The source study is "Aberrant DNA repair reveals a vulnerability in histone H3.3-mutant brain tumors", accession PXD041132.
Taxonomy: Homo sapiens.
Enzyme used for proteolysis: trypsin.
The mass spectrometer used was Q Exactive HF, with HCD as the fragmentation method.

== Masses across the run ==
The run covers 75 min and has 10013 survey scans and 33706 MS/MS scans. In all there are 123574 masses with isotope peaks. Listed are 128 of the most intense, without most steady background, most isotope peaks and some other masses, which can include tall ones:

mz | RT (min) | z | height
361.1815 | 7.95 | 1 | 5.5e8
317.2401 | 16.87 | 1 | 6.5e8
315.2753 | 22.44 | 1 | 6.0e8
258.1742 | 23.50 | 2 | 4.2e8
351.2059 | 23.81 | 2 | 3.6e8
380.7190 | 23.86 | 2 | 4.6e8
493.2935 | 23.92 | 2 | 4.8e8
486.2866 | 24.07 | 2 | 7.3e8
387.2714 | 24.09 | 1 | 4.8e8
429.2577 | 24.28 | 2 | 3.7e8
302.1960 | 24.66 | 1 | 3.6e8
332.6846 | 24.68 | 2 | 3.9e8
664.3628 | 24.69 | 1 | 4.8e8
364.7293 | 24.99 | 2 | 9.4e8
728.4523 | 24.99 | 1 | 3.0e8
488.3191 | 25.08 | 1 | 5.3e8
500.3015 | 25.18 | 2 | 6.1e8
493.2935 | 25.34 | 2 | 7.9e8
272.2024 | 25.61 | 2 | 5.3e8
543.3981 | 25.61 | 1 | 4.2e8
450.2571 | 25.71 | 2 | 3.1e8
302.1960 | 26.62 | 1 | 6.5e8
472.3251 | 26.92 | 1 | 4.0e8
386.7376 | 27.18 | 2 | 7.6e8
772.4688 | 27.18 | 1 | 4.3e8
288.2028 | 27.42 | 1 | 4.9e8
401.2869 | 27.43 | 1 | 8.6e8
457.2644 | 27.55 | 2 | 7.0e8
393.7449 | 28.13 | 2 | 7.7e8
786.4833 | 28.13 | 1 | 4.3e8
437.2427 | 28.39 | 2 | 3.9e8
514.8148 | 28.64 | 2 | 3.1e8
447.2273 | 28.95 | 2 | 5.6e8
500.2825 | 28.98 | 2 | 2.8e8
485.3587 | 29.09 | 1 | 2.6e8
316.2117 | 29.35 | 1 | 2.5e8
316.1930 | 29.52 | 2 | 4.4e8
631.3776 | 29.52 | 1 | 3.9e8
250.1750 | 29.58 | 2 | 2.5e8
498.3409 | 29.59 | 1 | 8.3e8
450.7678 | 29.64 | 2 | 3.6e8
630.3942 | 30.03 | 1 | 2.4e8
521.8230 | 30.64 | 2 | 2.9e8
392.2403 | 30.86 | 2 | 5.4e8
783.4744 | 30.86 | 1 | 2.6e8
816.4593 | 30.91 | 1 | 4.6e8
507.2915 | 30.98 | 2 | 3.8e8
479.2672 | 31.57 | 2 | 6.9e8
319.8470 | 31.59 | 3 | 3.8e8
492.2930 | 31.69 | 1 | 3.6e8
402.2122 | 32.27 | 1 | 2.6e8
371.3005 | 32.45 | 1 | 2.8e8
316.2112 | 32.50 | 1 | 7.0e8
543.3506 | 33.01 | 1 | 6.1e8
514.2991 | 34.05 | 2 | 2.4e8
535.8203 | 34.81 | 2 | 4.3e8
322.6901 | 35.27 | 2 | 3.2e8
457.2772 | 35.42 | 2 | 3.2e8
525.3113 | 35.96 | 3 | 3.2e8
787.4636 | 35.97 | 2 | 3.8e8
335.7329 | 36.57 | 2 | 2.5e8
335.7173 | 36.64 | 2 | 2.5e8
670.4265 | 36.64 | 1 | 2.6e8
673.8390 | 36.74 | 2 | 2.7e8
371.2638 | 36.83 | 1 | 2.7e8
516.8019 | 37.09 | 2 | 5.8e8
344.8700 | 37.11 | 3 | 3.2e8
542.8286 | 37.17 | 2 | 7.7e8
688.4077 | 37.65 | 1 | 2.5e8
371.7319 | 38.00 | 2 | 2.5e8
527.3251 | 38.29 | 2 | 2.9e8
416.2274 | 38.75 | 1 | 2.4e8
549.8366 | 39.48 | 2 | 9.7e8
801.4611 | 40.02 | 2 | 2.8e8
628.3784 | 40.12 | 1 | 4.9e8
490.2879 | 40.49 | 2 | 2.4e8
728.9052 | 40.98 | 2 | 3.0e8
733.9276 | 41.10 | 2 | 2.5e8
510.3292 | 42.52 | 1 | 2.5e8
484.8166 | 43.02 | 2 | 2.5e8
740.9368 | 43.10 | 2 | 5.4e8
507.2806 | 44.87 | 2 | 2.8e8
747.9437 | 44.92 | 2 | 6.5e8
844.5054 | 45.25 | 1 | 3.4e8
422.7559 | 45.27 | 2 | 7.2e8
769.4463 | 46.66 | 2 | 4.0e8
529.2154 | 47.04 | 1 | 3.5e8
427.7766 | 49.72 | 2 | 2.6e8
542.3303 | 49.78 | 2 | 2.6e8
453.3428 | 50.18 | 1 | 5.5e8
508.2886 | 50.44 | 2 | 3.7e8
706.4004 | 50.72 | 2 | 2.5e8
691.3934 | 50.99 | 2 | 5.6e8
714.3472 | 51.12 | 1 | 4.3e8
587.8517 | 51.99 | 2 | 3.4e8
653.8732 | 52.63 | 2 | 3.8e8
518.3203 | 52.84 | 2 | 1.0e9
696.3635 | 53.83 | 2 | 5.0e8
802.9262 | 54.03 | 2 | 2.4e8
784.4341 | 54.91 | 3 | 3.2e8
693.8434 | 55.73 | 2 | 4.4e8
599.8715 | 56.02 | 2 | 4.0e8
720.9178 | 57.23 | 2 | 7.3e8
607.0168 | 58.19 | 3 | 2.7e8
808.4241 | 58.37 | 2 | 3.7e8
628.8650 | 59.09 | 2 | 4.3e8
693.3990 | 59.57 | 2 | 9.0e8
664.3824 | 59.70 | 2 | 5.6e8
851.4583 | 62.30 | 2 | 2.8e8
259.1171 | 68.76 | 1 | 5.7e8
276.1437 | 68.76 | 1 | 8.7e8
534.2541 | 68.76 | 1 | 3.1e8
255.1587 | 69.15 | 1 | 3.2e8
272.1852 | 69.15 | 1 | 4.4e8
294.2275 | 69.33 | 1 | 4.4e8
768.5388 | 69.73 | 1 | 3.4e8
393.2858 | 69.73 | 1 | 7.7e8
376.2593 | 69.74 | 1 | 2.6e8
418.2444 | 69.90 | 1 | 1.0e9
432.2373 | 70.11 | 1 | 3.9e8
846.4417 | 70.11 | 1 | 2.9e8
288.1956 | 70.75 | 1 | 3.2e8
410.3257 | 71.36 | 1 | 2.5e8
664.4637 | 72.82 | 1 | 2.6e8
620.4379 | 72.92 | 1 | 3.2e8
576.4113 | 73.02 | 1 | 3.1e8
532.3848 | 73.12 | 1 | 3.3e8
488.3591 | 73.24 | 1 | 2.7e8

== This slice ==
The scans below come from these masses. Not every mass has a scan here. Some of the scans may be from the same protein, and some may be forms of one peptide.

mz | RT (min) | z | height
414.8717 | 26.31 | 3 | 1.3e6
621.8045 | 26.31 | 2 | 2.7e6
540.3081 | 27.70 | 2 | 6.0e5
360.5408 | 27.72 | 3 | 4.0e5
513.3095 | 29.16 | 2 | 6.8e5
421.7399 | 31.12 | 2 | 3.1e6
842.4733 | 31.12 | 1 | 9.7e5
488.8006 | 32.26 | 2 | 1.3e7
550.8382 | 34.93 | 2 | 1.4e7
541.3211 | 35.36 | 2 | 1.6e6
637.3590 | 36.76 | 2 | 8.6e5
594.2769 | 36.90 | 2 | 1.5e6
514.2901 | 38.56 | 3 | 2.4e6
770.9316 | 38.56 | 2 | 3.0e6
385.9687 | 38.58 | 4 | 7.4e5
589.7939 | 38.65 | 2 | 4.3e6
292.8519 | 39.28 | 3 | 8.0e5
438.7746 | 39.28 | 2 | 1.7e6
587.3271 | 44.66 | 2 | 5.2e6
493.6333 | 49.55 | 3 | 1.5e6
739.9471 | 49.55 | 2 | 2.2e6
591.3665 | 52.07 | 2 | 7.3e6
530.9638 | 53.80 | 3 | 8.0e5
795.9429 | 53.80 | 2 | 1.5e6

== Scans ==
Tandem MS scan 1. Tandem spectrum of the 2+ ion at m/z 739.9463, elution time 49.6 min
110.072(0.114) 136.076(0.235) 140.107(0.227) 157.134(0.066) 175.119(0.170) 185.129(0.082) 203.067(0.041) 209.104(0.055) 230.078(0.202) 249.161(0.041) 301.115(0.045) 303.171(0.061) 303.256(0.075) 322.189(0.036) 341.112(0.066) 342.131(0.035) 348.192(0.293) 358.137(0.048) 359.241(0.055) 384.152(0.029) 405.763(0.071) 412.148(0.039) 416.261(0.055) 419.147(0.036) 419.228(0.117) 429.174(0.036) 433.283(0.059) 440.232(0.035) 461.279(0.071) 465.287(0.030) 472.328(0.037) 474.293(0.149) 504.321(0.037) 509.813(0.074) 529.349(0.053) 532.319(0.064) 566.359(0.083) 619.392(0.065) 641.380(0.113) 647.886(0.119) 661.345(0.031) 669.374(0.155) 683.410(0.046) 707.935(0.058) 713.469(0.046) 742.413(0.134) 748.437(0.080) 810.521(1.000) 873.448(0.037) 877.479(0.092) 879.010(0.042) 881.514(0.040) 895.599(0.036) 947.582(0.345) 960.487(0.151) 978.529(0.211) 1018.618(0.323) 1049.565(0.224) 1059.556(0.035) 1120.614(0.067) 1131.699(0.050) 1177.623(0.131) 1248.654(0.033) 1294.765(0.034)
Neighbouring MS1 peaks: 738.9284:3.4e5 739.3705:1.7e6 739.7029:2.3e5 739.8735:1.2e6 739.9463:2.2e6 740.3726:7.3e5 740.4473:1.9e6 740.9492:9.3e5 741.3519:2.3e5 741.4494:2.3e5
Proposed peptides:
#1 LAYIAHPK(prop)LGK(prop)R (prob. 0.90)
Peak labels:
* 175.12 = y1
* 359.24 = y2
* 416.26 = y3
* 529.35 = y4
* 713.47 = y5
* 810.52 = y6
* 405.76 = y6++
* 947.58 = y7
* 474.29 = y7++
* 1018.62 = y8
* 509.81 = y8++
* 1131.70 = y9
* 566.36 = y9++
* 1294.77 = y10
* 647.89 = y10++
* 683.41 = y11++
* 185.13 = b2
* 348.19 = b3
* 461.28 = b4
* 532.32 = b5
* 669.37 = b6
* 157.13 = a2
* 433.28 = a4
* 504.32 = a5
* 641.38 = a6
* 209.10 = internal AH
* 322.19 = internal IAH
* 419.23 = internal AYIA
* 110.07 = H immonium
* 136.08 = Y immonium

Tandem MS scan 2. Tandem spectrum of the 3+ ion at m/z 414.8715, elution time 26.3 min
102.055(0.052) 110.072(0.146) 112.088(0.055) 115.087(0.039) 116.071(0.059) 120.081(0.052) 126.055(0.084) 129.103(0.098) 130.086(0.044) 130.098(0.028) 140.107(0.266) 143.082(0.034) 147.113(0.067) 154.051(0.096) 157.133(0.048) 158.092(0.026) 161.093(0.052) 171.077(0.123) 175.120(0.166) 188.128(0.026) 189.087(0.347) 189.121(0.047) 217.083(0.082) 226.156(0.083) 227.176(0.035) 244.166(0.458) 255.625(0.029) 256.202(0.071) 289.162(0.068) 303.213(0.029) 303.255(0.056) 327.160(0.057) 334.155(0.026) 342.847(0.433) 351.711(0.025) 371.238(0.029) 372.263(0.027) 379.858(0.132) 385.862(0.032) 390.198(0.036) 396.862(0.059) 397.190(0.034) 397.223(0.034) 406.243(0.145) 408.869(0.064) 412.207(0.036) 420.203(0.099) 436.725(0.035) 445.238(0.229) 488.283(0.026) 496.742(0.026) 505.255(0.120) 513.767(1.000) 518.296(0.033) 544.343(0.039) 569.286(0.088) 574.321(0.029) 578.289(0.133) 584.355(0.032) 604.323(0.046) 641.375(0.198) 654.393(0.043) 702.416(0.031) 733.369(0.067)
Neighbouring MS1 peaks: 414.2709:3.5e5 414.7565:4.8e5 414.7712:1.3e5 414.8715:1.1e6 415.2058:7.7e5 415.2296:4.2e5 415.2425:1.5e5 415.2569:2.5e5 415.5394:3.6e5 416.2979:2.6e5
Proposed peptides:
#1 SEHREK(prop)MNR (prob. 0.90)
Peak labels:
* 175.12 = y1
* 289.16 = y2
* 420.20 = y3
* 604.32 = y4
* 733.37 = y5
* 445.24 = y6++
* 513.77 = y7++
* 342.85 = y7+++
* 578.29 = y8++
* 385.86 = y8+++
* 217.08 = b2
* 255.63 = b4++
* 412.21 = b6++
* 158.09 = y1-NH3
* 436.73 = y6-NH3++
* 505.26 = y7-NH3++
* 569.29 = y8-H2O++
* 189.09 = a2
* 408.87 = precursor-H2O+++
* 102.06 = E immonium
* 110.07 = H immonium
* 112.09 = R-NH3 immonium

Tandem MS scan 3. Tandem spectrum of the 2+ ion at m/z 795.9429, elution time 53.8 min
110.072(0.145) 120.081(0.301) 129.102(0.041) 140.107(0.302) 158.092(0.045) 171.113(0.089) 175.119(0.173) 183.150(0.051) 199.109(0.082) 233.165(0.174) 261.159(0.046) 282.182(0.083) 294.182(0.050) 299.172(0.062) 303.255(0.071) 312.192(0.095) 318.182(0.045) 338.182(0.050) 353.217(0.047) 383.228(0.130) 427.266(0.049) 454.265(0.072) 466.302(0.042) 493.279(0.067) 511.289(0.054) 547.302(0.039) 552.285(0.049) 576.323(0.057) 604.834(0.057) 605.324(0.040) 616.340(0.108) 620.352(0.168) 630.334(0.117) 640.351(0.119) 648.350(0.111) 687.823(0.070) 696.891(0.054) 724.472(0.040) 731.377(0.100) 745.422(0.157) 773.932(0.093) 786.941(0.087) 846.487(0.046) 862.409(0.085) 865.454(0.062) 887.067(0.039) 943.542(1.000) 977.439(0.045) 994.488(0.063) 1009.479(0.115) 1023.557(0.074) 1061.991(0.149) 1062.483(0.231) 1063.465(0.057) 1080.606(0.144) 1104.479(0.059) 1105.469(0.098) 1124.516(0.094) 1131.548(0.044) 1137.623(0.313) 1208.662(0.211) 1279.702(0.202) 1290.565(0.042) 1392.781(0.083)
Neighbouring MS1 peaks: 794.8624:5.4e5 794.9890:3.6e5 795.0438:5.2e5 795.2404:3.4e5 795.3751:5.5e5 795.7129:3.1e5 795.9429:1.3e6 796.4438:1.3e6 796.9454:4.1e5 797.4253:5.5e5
Proposed peptides:
#1 TPIAAGHPSMNLLLR (prob. 0.99)
Peak labels:
* 175.12 = y1
* 846.49 = y7
* 943.54 = y8
* 1080.61 = y9
* 1137.62 = y10
* 1208.66 = y11
* 604.83 = y11++
* 1279.70 = y12
* 640.35 = y12++
* 1392.78 = y13
* 696.89 = y13++
* 745.42 = y14++
* 199.11 = b2
* 312.19 = b3
* 383.23 = b4
* 454.27 = b5
* 511.29 = b6
* 648.35 = b7
* 158.09 = y1-NH3
* 294.18 = b3-H2O
* 493.28 = b6-H2O
* 630.33 = b7-H2O
* 171.11 = a2
* 620.35 = a7
* 786.94 = precursor-H2O++
* 282.18 = internal PIA
* 353.22 = internal PIAA
* 547.30 = internal PIAAGH
* 110.07 = H immonium

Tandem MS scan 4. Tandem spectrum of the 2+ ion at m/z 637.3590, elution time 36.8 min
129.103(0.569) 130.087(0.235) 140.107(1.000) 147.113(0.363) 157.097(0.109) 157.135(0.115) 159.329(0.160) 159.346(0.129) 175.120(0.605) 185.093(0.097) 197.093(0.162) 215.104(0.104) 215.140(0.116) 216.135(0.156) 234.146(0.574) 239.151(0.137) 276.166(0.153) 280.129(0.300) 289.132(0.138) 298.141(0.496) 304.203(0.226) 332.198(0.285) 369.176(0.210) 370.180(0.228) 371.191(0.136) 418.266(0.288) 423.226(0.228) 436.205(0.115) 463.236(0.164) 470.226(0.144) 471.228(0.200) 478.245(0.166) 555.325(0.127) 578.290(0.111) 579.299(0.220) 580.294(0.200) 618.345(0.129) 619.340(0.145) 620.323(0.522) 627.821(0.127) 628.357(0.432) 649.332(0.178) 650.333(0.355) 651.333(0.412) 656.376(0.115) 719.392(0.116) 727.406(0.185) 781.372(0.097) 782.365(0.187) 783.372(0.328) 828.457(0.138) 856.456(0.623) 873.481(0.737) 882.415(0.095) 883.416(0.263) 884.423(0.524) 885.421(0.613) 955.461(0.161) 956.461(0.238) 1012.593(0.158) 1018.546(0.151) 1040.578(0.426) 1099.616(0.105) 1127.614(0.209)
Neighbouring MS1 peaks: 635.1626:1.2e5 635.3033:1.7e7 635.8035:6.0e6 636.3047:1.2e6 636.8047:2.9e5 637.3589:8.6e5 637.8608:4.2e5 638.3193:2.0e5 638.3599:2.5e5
Proposed peptides:
#1 VRDALTAEK(prop)SK (prob. 0.90)
Peak labels:
* 147.11 = y1
* 234.15 = y2
* 418.27 = y3
* 618.35 = y5
* 719.39 = y6
* 1018.55 = y9
* 555.33 = b5
* 656.38 = b6
* 727.41 = b7
* 856.46 = b8
* 1040.58 = b9
* 1127.61 = b10
* 129.10 = y1-H2O
* 130.09 = y1-NH3
* 216.14 = y2-H2O
* 239.15 = b2-NH3
* 828.46 = a8
* 1099.62 = a10
* 628.36 = precursor-H2O++

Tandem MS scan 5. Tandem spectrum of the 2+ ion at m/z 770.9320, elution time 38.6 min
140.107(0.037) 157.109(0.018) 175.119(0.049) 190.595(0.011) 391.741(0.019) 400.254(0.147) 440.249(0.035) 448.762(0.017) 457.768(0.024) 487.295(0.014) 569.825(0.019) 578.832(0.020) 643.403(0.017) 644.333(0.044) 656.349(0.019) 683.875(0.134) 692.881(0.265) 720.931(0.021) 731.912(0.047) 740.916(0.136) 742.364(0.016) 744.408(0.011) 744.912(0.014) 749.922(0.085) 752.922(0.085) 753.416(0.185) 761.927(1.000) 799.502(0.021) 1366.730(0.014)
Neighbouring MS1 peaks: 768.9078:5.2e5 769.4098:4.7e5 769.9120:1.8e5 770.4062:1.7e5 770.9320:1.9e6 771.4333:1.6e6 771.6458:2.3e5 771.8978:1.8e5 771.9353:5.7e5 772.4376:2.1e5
Proposed peptides:
#1 LAAELEDRRQLAR (prob. 0.99)
Peak labels:
* 175.12 = y1
* 487.30 = y4
* 643.40 = y5
* 799.50 = y6
* 400.25 = y6++
* 457.77 = y7++
* 578.83 = y9++
* 742.36 = b7
* 683.88 = b12++
* 157.11 = y1-H2O
* 391.74 = y6-NH3++
* 448.76 = y7-H2O++
* 569.83 = y9-H2O++
* 761.93 = precursor-H2O++

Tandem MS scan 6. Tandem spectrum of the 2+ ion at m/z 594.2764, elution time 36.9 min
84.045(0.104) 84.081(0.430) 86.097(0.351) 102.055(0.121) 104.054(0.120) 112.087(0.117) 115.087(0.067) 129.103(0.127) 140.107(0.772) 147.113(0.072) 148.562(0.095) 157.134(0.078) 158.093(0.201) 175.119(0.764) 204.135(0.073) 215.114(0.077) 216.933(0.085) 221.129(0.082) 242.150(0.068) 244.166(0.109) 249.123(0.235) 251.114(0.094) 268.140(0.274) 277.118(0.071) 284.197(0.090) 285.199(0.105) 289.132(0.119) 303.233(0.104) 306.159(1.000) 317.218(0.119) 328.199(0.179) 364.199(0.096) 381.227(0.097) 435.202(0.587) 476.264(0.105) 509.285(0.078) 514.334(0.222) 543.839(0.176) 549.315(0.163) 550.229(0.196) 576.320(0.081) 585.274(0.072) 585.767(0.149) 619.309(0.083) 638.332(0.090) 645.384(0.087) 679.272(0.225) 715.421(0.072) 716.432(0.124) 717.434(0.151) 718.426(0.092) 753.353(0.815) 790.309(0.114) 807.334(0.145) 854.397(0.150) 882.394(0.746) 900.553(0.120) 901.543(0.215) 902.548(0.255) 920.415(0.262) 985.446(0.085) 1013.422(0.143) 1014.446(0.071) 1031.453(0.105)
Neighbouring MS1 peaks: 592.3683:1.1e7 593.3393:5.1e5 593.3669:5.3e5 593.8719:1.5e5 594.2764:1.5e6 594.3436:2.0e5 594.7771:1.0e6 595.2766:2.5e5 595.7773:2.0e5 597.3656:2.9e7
Proposed peptides:
#1 (pyro)-QRLQEDEMR (prob. 0.99)
Peak labels:
* 175.12 = y1
* 306.16 = y2
* 435.20 = y3
* 550.23 = y4
* 679.27 = y5
* 807.33 = y6
* 920.42 = y7
* 268.14 = b2
* 381.23 = b3
* 509.29 = b4
* 638.33 = b5
* 753.35 = b6
* 882.39 = b7
* 158.09 = y1-NH3
* 289.13 = y2-NH3
* 790.31 = y6-NH3
* 251.11 = b2-NH3
* 364.20 = b3-NH3
* 84.05 = a1
* 854.40 = a7
* 585.27 = precursor-H2O++
* 585.77 = precursor-NH3++
* 242.15 = internal LQ
* 86.10 = L/I immonium
* 102.06 = E immonium
* 104.05 = M immonium
* 112.09 = R-NH3 immonium

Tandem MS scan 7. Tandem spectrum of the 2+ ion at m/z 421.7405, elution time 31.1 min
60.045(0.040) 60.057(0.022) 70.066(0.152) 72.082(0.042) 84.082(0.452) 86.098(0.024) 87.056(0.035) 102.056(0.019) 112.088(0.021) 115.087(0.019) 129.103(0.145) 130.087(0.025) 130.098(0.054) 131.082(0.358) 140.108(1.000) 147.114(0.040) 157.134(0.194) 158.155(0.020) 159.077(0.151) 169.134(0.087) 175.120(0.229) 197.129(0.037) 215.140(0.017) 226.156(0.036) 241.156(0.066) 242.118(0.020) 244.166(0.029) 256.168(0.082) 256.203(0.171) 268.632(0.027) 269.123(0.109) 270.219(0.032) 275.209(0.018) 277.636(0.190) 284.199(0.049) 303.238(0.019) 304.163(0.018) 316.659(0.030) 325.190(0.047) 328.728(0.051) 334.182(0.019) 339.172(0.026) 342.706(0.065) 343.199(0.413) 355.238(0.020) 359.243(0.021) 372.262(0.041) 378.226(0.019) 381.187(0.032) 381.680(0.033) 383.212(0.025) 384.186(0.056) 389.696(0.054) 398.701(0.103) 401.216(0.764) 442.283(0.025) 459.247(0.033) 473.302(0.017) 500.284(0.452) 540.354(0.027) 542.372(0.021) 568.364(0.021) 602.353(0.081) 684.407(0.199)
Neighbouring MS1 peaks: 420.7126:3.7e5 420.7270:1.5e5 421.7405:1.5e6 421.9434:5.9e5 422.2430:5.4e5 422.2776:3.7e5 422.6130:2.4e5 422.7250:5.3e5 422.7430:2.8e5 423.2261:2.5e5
Proposed peptides:
#1 SAK(prop)VPER (prob. 0.90)
Peak labels:
* 175.12 = y1
* 304.16 = y2
* 401.22 = y3
* 500.28 = y4
* 684.41 = y5
* 342.71 = y5++
* 378.23 = y6++
* 159.08 = b2
* 343.20 = b3
* 384.19 = y3-NH3
* 325.19 = b3-H2O
* 60.05 = a1
* 131.08 = a2
* 169.13 = internal VP-CO
* 197.13 = internal VP
* 256.17 = internal AK(prop)
* 256.20 = internal K(prop)V-CO
* 284.20 = internal K(prop)V
* 355.24 = internal AK(prop)V
* 70.07 = P immonium
* 72.08 = V immonium
* 102.06 = E immonium
* 112.09 = R-NH3 immonium

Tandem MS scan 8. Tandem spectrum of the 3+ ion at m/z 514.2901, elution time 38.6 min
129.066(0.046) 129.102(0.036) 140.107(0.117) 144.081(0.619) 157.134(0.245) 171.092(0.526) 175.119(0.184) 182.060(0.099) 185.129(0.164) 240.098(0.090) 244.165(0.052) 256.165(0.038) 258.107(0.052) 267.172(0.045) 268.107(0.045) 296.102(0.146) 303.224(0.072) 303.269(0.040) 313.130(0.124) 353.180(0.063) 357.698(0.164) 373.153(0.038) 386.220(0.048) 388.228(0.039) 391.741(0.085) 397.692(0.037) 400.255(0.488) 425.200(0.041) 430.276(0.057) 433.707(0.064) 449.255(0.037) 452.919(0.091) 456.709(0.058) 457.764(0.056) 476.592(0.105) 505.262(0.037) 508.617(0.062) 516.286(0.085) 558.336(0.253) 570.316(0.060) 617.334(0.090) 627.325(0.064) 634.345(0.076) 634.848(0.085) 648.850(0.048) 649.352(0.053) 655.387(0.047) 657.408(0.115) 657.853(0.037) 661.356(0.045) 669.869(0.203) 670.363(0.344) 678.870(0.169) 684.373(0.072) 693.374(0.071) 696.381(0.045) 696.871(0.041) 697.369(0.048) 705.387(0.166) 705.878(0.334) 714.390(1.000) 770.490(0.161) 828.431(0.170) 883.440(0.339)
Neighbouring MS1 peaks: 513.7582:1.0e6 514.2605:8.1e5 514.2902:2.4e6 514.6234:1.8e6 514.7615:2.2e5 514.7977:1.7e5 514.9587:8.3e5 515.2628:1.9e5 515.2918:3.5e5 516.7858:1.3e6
Same neutral mass as scan 5, at another charge and at about the same time. Shared peaks include that scan's y1, y6++ and y7++.
Proposed peptides:
#1 LAAELEDRRQLAR (prob. 0.99)
Peak labels:
* 175.12 = y1
* 400.26 = y6++
* 457.76 = y7++
* 678.87 = y11++
* 452.92 = y11+++
* 714.39 = y12++
* 476.59 = y12+++
* 185.13 = b2
* 256.17 = b3
* 627.33 = b6
* 391.74 = y6-NH3++
* 449.26 = y7-NH3++
* 570.32 = y9-NH3++
* 634.35 = y10-H2O++
* 669.87 = y11-H2O++
* 670.36 = y11-NH3++
* 705.39 = y12-H2O++
* 705.88 = y12-NH3++
* 157.13 = a2
* 508.62 = precursor-NH3+++
* 634.85 = y10-H2O++ isotope

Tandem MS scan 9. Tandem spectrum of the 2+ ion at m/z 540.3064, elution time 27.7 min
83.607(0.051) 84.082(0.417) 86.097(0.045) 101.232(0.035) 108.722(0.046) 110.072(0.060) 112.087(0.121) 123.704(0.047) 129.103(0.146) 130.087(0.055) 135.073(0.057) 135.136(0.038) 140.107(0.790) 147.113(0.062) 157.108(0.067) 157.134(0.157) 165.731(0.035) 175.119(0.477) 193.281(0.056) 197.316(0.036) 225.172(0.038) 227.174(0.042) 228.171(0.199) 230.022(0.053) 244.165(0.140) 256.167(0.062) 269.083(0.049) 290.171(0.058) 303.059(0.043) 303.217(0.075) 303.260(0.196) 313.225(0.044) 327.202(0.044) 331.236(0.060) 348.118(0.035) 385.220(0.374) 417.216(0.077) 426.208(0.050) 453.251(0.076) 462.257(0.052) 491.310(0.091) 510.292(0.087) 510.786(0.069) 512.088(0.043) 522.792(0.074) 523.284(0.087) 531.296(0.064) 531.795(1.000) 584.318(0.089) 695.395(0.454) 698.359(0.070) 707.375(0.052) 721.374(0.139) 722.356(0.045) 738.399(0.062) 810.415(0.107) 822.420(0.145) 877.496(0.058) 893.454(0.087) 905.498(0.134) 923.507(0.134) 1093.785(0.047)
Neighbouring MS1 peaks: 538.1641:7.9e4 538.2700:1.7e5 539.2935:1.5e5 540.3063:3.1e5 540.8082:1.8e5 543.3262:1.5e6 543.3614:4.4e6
Proposed peptides:
#1 RIDAQHK(prop)R (prob. 0.90)
Peak labels:
* 175.12 = y1
* 695.40 = y5
* 923.51 = y7
* 462.26 = y7++
* 385.22 = b3
* 584.32 = b5
* 721.37 = b6
* 905.50 = b7
* 453.25 = b7++
* 157.11 = y1-H2O
* 877.50 = a7
* 531.80 = precursor-NH3++
* 86.10 = L/I immonium
* 110.07 = H immonium
* 112.09 = R-NH3 immonium

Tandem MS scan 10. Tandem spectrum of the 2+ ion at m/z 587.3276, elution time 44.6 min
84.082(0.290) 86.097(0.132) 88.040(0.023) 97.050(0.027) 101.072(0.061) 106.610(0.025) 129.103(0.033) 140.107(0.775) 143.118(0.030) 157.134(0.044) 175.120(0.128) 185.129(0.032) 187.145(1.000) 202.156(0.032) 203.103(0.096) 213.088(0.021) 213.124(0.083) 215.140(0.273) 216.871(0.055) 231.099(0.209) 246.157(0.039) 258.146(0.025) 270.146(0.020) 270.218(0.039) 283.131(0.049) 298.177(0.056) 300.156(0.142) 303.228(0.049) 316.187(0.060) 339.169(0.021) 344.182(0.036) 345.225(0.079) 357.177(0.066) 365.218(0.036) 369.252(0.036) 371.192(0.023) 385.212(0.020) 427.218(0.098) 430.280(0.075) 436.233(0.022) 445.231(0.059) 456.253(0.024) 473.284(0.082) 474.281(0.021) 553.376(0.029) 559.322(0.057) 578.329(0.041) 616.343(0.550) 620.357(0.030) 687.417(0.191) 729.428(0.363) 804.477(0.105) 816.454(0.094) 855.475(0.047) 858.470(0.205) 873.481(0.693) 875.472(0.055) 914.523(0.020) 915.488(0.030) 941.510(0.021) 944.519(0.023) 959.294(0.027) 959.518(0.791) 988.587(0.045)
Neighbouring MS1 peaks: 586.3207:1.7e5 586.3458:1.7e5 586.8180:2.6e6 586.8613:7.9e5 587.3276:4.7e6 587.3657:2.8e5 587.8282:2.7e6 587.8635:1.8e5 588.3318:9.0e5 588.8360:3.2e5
Proposed peptides:
#1 TITELGEK(prop)AR (prob. 0.90)
Peak labels:
* 175.12 = y1
* 246.16 = y2
* 430.28 = y3
* 559.32 = y4
* 616.34 = y5
* 729.43 = y6
* 365.22 = y6++
* 858.47 = y7
* 959.52 = y8
* 215.14 = b2
* 316.19 = b3
* 445.23 = b4
* 941.51 = y8-H2O
* 298.18 = b3-H2O
* 427.22 = b4-H2O
* 187.15 = a2
* 578.33 = precursor-H2O++
* 203.10 = internal TE-CO
* 213.09 = internal TE-H2O
* 231.10 = internal TE
* 300.16 = internal ELG
* 344.18 = internal ITE
* 371.19 = internal GEK(prop)
* 385.21 = internal EK(prop)A
* 86.10 = L/I immonium

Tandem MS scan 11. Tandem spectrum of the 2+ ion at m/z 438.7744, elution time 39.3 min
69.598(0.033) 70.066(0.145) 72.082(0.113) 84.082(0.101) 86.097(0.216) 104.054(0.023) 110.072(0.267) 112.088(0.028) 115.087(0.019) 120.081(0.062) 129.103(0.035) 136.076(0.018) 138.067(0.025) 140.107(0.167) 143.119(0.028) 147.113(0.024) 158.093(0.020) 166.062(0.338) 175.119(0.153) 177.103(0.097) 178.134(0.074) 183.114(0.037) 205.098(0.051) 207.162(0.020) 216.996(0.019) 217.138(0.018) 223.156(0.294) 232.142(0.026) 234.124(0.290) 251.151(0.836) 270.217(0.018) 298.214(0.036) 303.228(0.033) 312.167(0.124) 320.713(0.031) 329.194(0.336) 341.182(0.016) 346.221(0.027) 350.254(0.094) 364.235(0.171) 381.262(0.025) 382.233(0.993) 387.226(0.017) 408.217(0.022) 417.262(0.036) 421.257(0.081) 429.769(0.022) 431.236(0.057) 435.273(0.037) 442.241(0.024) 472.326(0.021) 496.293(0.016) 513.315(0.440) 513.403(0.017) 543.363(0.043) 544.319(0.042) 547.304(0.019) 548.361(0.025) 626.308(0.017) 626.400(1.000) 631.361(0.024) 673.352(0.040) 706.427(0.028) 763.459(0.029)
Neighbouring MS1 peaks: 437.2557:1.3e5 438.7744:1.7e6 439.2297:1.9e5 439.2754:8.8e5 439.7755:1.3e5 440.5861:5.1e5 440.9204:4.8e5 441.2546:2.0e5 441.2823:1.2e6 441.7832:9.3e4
Proposed peptides:
#1 LHLK(prop)PGR (prob. 0.90)
Peak labels:
* 175.12 = y1
* 232.14 = y2
* 329.19 = y3
* 513.32 = y4
* 626.40 = y5
* 763.46 = y6
* 382.23 = y6++
* 251.15 = b2
* 364.24 = b3
* 548.36 = b4
* 158.09 = y1-NH3
* 312.17 = y3-NH3
* 496.29 = y4-NH3
* 346.22 = b3-H2O
* 223.16 = a2
* 429.77 = precursor-H2O++
* 270.22 = internal LK(prop)-CO
* 298.21 = internal LK(prop)
* 435.27 = internal HLK(prop)
* 70.07 = P immonium
* 86.10 = L/I immonium
* 110.07 = H immonium
* 112.09 = R-NH3 immonium

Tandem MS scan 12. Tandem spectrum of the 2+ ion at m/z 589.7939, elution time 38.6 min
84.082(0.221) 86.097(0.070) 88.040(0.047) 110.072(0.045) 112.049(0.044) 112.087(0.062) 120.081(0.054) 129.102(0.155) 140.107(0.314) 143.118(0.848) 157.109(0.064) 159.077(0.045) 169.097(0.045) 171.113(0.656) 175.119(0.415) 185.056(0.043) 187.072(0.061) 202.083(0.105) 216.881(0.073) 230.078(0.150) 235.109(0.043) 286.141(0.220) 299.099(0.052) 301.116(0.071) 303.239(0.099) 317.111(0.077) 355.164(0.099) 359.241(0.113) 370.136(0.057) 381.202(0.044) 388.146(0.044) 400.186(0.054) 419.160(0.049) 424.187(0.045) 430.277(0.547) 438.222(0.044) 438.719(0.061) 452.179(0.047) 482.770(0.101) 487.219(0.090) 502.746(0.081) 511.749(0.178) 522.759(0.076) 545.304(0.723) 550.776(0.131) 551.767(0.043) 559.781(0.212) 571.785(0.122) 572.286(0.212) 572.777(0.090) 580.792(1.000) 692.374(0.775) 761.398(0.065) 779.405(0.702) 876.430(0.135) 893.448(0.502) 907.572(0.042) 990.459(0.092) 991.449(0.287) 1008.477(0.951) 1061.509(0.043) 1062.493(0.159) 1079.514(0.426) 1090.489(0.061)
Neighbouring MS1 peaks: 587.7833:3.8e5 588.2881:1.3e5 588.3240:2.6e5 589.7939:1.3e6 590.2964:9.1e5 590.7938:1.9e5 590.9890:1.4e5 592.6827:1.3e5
Proposed peptides:
#1 VADNSFDAK(prop)R (prob. 0.90)
Peak labels:
* 175.12 = y1
* 359.24 = y2
* 430.28 = y3
* 545.30 = y4
* 692.37 = y5
* 779.41 = y6
* 893.45 = y7
* 1008.48 = y8
* 1079.51 = y9
* 171.11 = b2
* 286.14 = b3
* 400.19 = b4
* 487.22 = b5
* 157.11 = y1-H2O
* 761.40 = y6-H2O
* 381.20 = y6-H2O++
* 876.43 = y7-NH3
* 438.22 = y7-H2O++
* 438.72 = y7-NH3++
* 990.46 = y8-H2O
* 991.45 = y8-NH3
* 1061.51 = y9-H2O
* 1062.49 = y9-NH3
* 143.12 = a2
* 580.79 = precursor-H2O++
* 159.08 = internal AD-CO
* 187.07 = internal AD
* 202.08 = internal NS
* 230.08 = internal DN
* 235.11 = internal SF
* 299.10 = internal DNS-H2O
* 301.12 = internal ADN
* 317.11 = internal DNS
* 388.15 = internal ADNS
* 88.04 = D immonium
* 112.09 = R-NH3 immonium
* 120.08 = F immonium

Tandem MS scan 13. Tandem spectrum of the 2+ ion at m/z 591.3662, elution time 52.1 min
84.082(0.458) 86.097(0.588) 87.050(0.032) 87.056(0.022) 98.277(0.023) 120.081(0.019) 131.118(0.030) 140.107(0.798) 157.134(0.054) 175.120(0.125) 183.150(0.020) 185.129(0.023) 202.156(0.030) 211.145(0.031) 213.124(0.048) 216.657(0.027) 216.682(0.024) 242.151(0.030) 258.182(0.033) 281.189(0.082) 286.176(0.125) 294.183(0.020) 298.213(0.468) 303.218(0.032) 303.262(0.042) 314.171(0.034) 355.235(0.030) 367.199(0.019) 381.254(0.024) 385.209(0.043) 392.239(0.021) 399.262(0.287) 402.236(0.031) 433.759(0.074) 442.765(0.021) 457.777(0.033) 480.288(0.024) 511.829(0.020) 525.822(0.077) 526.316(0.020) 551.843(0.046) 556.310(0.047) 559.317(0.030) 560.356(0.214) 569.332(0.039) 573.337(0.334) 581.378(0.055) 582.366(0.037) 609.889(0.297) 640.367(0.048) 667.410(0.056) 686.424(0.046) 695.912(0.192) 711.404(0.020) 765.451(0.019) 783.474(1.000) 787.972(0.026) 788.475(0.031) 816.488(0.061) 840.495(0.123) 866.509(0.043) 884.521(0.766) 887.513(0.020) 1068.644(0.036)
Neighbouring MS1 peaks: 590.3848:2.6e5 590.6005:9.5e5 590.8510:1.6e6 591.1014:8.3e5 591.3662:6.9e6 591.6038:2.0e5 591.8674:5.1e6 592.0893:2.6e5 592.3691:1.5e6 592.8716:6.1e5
Proposed peptides:
#1 IK(prop)TPIPTSLR (prob. 0.90)
Peak labels:
* 175.12 = y1
* 573.34 = y5
* 686.42 = y6
* 783.47 = y7
* 392.24 = y7++
* 884.52 = y8
* 442.77 = y8++
* 1068.64 = y9
* 298.21 = b2
* 399.26 = b3
* 556.31 = y5-NH3
* 866.51 = y8-H2O
* 433.76 = y8-H2O++
* 525.82 = y9-H2O++
* 526.32 = y9-NH3++
* 281.19 = b2-NH3
* 381.25 = b3-H2O
* 582.37 = precursor-H2O++
* 183.15 = internal PI-CO
* 211.15 = internal PI
* 258.18 = internal K(prop)T-CO
* 286.18 = internal K(prop)T
* 86.10 = L/I immonium

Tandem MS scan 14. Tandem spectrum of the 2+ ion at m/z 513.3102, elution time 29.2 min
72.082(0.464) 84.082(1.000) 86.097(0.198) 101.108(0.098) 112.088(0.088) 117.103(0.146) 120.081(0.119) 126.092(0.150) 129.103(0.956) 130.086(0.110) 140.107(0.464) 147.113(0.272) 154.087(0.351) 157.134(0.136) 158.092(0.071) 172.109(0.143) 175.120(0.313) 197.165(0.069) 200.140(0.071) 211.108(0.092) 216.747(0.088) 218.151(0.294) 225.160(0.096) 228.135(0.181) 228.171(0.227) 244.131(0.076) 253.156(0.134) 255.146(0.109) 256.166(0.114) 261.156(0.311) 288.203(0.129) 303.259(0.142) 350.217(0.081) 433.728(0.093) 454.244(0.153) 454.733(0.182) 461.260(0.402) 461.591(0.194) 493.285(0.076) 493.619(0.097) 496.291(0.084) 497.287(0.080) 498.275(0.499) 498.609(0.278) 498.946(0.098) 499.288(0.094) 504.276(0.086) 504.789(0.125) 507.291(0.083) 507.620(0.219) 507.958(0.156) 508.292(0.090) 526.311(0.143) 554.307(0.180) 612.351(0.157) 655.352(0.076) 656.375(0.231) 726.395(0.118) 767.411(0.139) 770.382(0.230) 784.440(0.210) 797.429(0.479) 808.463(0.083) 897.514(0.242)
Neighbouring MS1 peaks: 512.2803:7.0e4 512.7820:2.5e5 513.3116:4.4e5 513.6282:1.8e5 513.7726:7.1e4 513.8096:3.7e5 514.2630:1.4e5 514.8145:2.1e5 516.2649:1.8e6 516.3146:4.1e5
Proposed peptides:
#1 KLQANGPVAK (prob. 0.99)
Peak labels:
* 147.11 = y1
* 218.15 = y2
* 656.38 = y7
* 784.44 = y8
* 897.51 = y9
* 612.35 = b6
* 808.46 = b8
* 129.10 = y1-H2O
* 130.09 = y1-NH3
* 200.14 = y2-H2O
* 767.41 = y8-NH3
* 225.16 = b2-NH3
* 101.11 = a1
* 504.79 = precursor-NH3++
* 72.08 = V immonium
* 84.08 = K-NH3 immonium
* 86.10 = L/I immonium

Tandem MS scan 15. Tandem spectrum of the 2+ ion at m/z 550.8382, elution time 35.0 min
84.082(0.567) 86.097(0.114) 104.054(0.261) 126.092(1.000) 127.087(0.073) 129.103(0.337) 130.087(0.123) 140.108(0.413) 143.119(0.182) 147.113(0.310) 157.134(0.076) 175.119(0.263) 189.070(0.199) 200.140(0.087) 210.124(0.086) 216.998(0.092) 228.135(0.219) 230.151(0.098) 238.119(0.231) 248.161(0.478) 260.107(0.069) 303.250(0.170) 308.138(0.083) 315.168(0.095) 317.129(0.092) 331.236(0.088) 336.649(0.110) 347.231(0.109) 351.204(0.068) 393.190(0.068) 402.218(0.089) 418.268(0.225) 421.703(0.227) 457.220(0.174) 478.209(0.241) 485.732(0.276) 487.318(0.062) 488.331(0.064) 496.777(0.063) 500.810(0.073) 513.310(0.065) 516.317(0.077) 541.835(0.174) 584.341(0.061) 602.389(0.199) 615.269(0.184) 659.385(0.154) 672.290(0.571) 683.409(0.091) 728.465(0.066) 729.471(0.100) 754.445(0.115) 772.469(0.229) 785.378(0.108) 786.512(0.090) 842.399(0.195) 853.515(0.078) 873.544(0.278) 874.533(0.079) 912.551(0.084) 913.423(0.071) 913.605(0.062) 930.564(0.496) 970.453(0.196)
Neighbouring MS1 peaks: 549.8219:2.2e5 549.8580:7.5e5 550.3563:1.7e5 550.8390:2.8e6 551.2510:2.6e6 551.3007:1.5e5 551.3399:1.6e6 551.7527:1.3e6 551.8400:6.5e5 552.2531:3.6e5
Proposed peptides:
#1 EKLQK(prop)AVTK (prob. 0.90)
Peak labels:
* 147.11 = y1
* 248.16 = y2
* 347.23 = y3
* 418.27 = y4
* 602.39 = y5
* 683.41 = b5
* 754.45 = b6
* 853.52 = b7
* 129.10 = y1-H2O
* 130.09 = y1-NH3
* 230.15 = a2
* 541.84 = precursor-H2O++
* 84.08 = K-NH3 immonium
* 86.10 = L/I immonium

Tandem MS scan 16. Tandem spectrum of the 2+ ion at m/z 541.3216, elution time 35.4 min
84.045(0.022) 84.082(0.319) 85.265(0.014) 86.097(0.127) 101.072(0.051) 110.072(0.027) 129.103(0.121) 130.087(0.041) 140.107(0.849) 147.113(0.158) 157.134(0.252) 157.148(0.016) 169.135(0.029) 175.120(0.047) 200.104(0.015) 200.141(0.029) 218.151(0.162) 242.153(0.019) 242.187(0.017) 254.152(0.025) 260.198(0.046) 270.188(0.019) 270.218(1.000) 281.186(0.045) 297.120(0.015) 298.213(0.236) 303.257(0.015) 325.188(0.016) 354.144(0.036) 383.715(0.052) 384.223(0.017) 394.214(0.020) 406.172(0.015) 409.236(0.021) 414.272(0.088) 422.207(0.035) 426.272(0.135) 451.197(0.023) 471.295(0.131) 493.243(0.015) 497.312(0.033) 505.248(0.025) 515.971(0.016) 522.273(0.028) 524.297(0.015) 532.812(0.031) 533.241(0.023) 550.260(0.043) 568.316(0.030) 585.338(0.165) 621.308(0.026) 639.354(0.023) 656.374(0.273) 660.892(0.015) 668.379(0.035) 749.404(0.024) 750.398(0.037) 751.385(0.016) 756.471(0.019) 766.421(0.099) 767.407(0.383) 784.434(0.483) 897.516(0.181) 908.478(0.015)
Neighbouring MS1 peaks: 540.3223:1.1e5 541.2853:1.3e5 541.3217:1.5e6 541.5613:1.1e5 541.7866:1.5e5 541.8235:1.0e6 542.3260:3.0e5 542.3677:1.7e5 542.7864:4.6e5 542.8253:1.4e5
Relative to scan 14, this peptide measures about 56.02 Da heavier. Recurring here: scan 14's y1, y2, y7, y8 and y9. Moved by the same mass: that scan's b6 to 668.38.
Proposed peptides:
#1 K(prop)LQANGPVAK (prob. 0.90)
Peak labels:
* 147.11 = y1
* 218.15 = y2
* 414.27 = y4
* 471.30 = y5
* 585.34 = y6
* 656.37 = y7
* 784.43 = y8
* 897.52 = y9
* 298.21 = b2
* 426.27 = b3
* 497.31 = b4
* 668.38 = b6
* 129.10 = y1-H2O
* 130.09 = y1-NH3
* 200.14 = y2-H2O
* 568.32 = y6-NH3
* 639.35 = y7-NH3
* 767.41 = y8-NH3
* 281.19 = b2-NH3
* 157.13 = a1
* 270.22 = a2
* 532.81 = precursor-NH3++
* 200.10 = internal QA
* 254.15 = internal GPV
* 325.19 = internal GPVA
* 84.05 = Q-NH3 immonium
* 84.08 = K-NH3 immonium
* 86.10 = L/I immonium
* 101.07 = Q immonium

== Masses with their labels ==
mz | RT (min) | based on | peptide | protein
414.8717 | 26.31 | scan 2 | SEHREK(prop)MNR | DLST
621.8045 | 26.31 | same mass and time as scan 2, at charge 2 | SEHREK(prop)MNR | DLST
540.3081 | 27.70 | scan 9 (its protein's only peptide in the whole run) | RIDAQHK(prop)R | PCCB (rests on one peptide)
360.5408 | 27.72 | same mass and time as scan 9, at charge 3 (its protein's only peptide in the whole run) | RIDAQHK(prop)R | PCCB (rests on one peptide)
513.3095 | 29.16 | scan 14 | KLQANGPVAK | NOLC1
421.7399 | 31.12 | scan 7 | SAK(prop)VPER | NOLC1
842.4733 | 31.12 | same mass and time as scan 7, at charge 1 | SAK(prop)VPER | NOLC1
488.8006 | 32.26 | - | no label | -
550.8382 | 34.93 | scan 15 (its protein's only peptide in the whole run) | EKLQK(prop)AVTK | TRIM38 (rests on one peptide)
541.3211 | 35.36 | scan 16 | K(prop)LQANGPVAK | NOLC1
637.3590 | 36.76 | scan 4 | VRDALTAEK(prop)SK | CACYBP
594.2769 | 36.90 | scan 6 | (pyro)-QRLQEDEMR | UBXN1
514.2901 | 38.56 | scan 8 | LAAELEDRRQLAR | RPRD1B
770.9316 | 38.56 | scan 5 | LAAELEDRRQLAR | RPRD1B
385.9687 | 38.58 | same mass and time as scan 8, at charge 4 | LAAELEDRRQLAR | RPRD1B
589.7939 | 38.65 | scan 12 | VADNSFDAK(prop)R | NOLC1
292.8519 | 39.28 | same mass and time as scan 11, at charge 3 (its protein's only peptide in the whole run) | LHLK(prop)PGR | ITIH2 of Bos taurus, a contaminant (rests on one peptide)
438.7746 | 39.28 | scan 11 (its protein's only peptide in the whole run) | LHLK(prop)PGR | ITIH2 of Bos taurus, a contaminant (rests on one peptide)
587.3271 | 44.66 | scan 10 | TITELGEK(prop)AR | DLST
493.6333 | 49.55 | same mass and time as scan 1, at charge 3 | LAYIAHPK(prop)LGK(prop)R | RPL29
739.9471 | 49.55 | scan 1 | LAYIAHPK(prop)LGK(prop)R | RPL29
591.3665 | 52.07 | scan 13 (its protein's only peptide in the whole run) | IK(prop)TPIPTSLR | MRPL14 (rests on one peptide)
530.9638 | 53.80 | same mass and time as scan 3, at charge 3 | TPIAAGHPSMNLLLR | IDH3A
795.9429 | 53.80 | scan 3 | TPIAAGHPSMNLLLR | IDH3A

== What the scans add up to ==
- Scans 2 and 10: 2 peptides of Dihydrolipoyllysine-residue succinyltransferase component of 2-oxoglutarate dehydrogenase complex, mitochondrial (DLST, P36957). These scans cover residues 221-229 and 346-355 of its 453 residues.
- Scans 7, 12, 14 and 16: 3 peptides of Nucleolar and coiled-body phosphoprotein 1 (NOLC1, Q14978). These scans cover residues 60-76 and 639-648 of its 699 residues.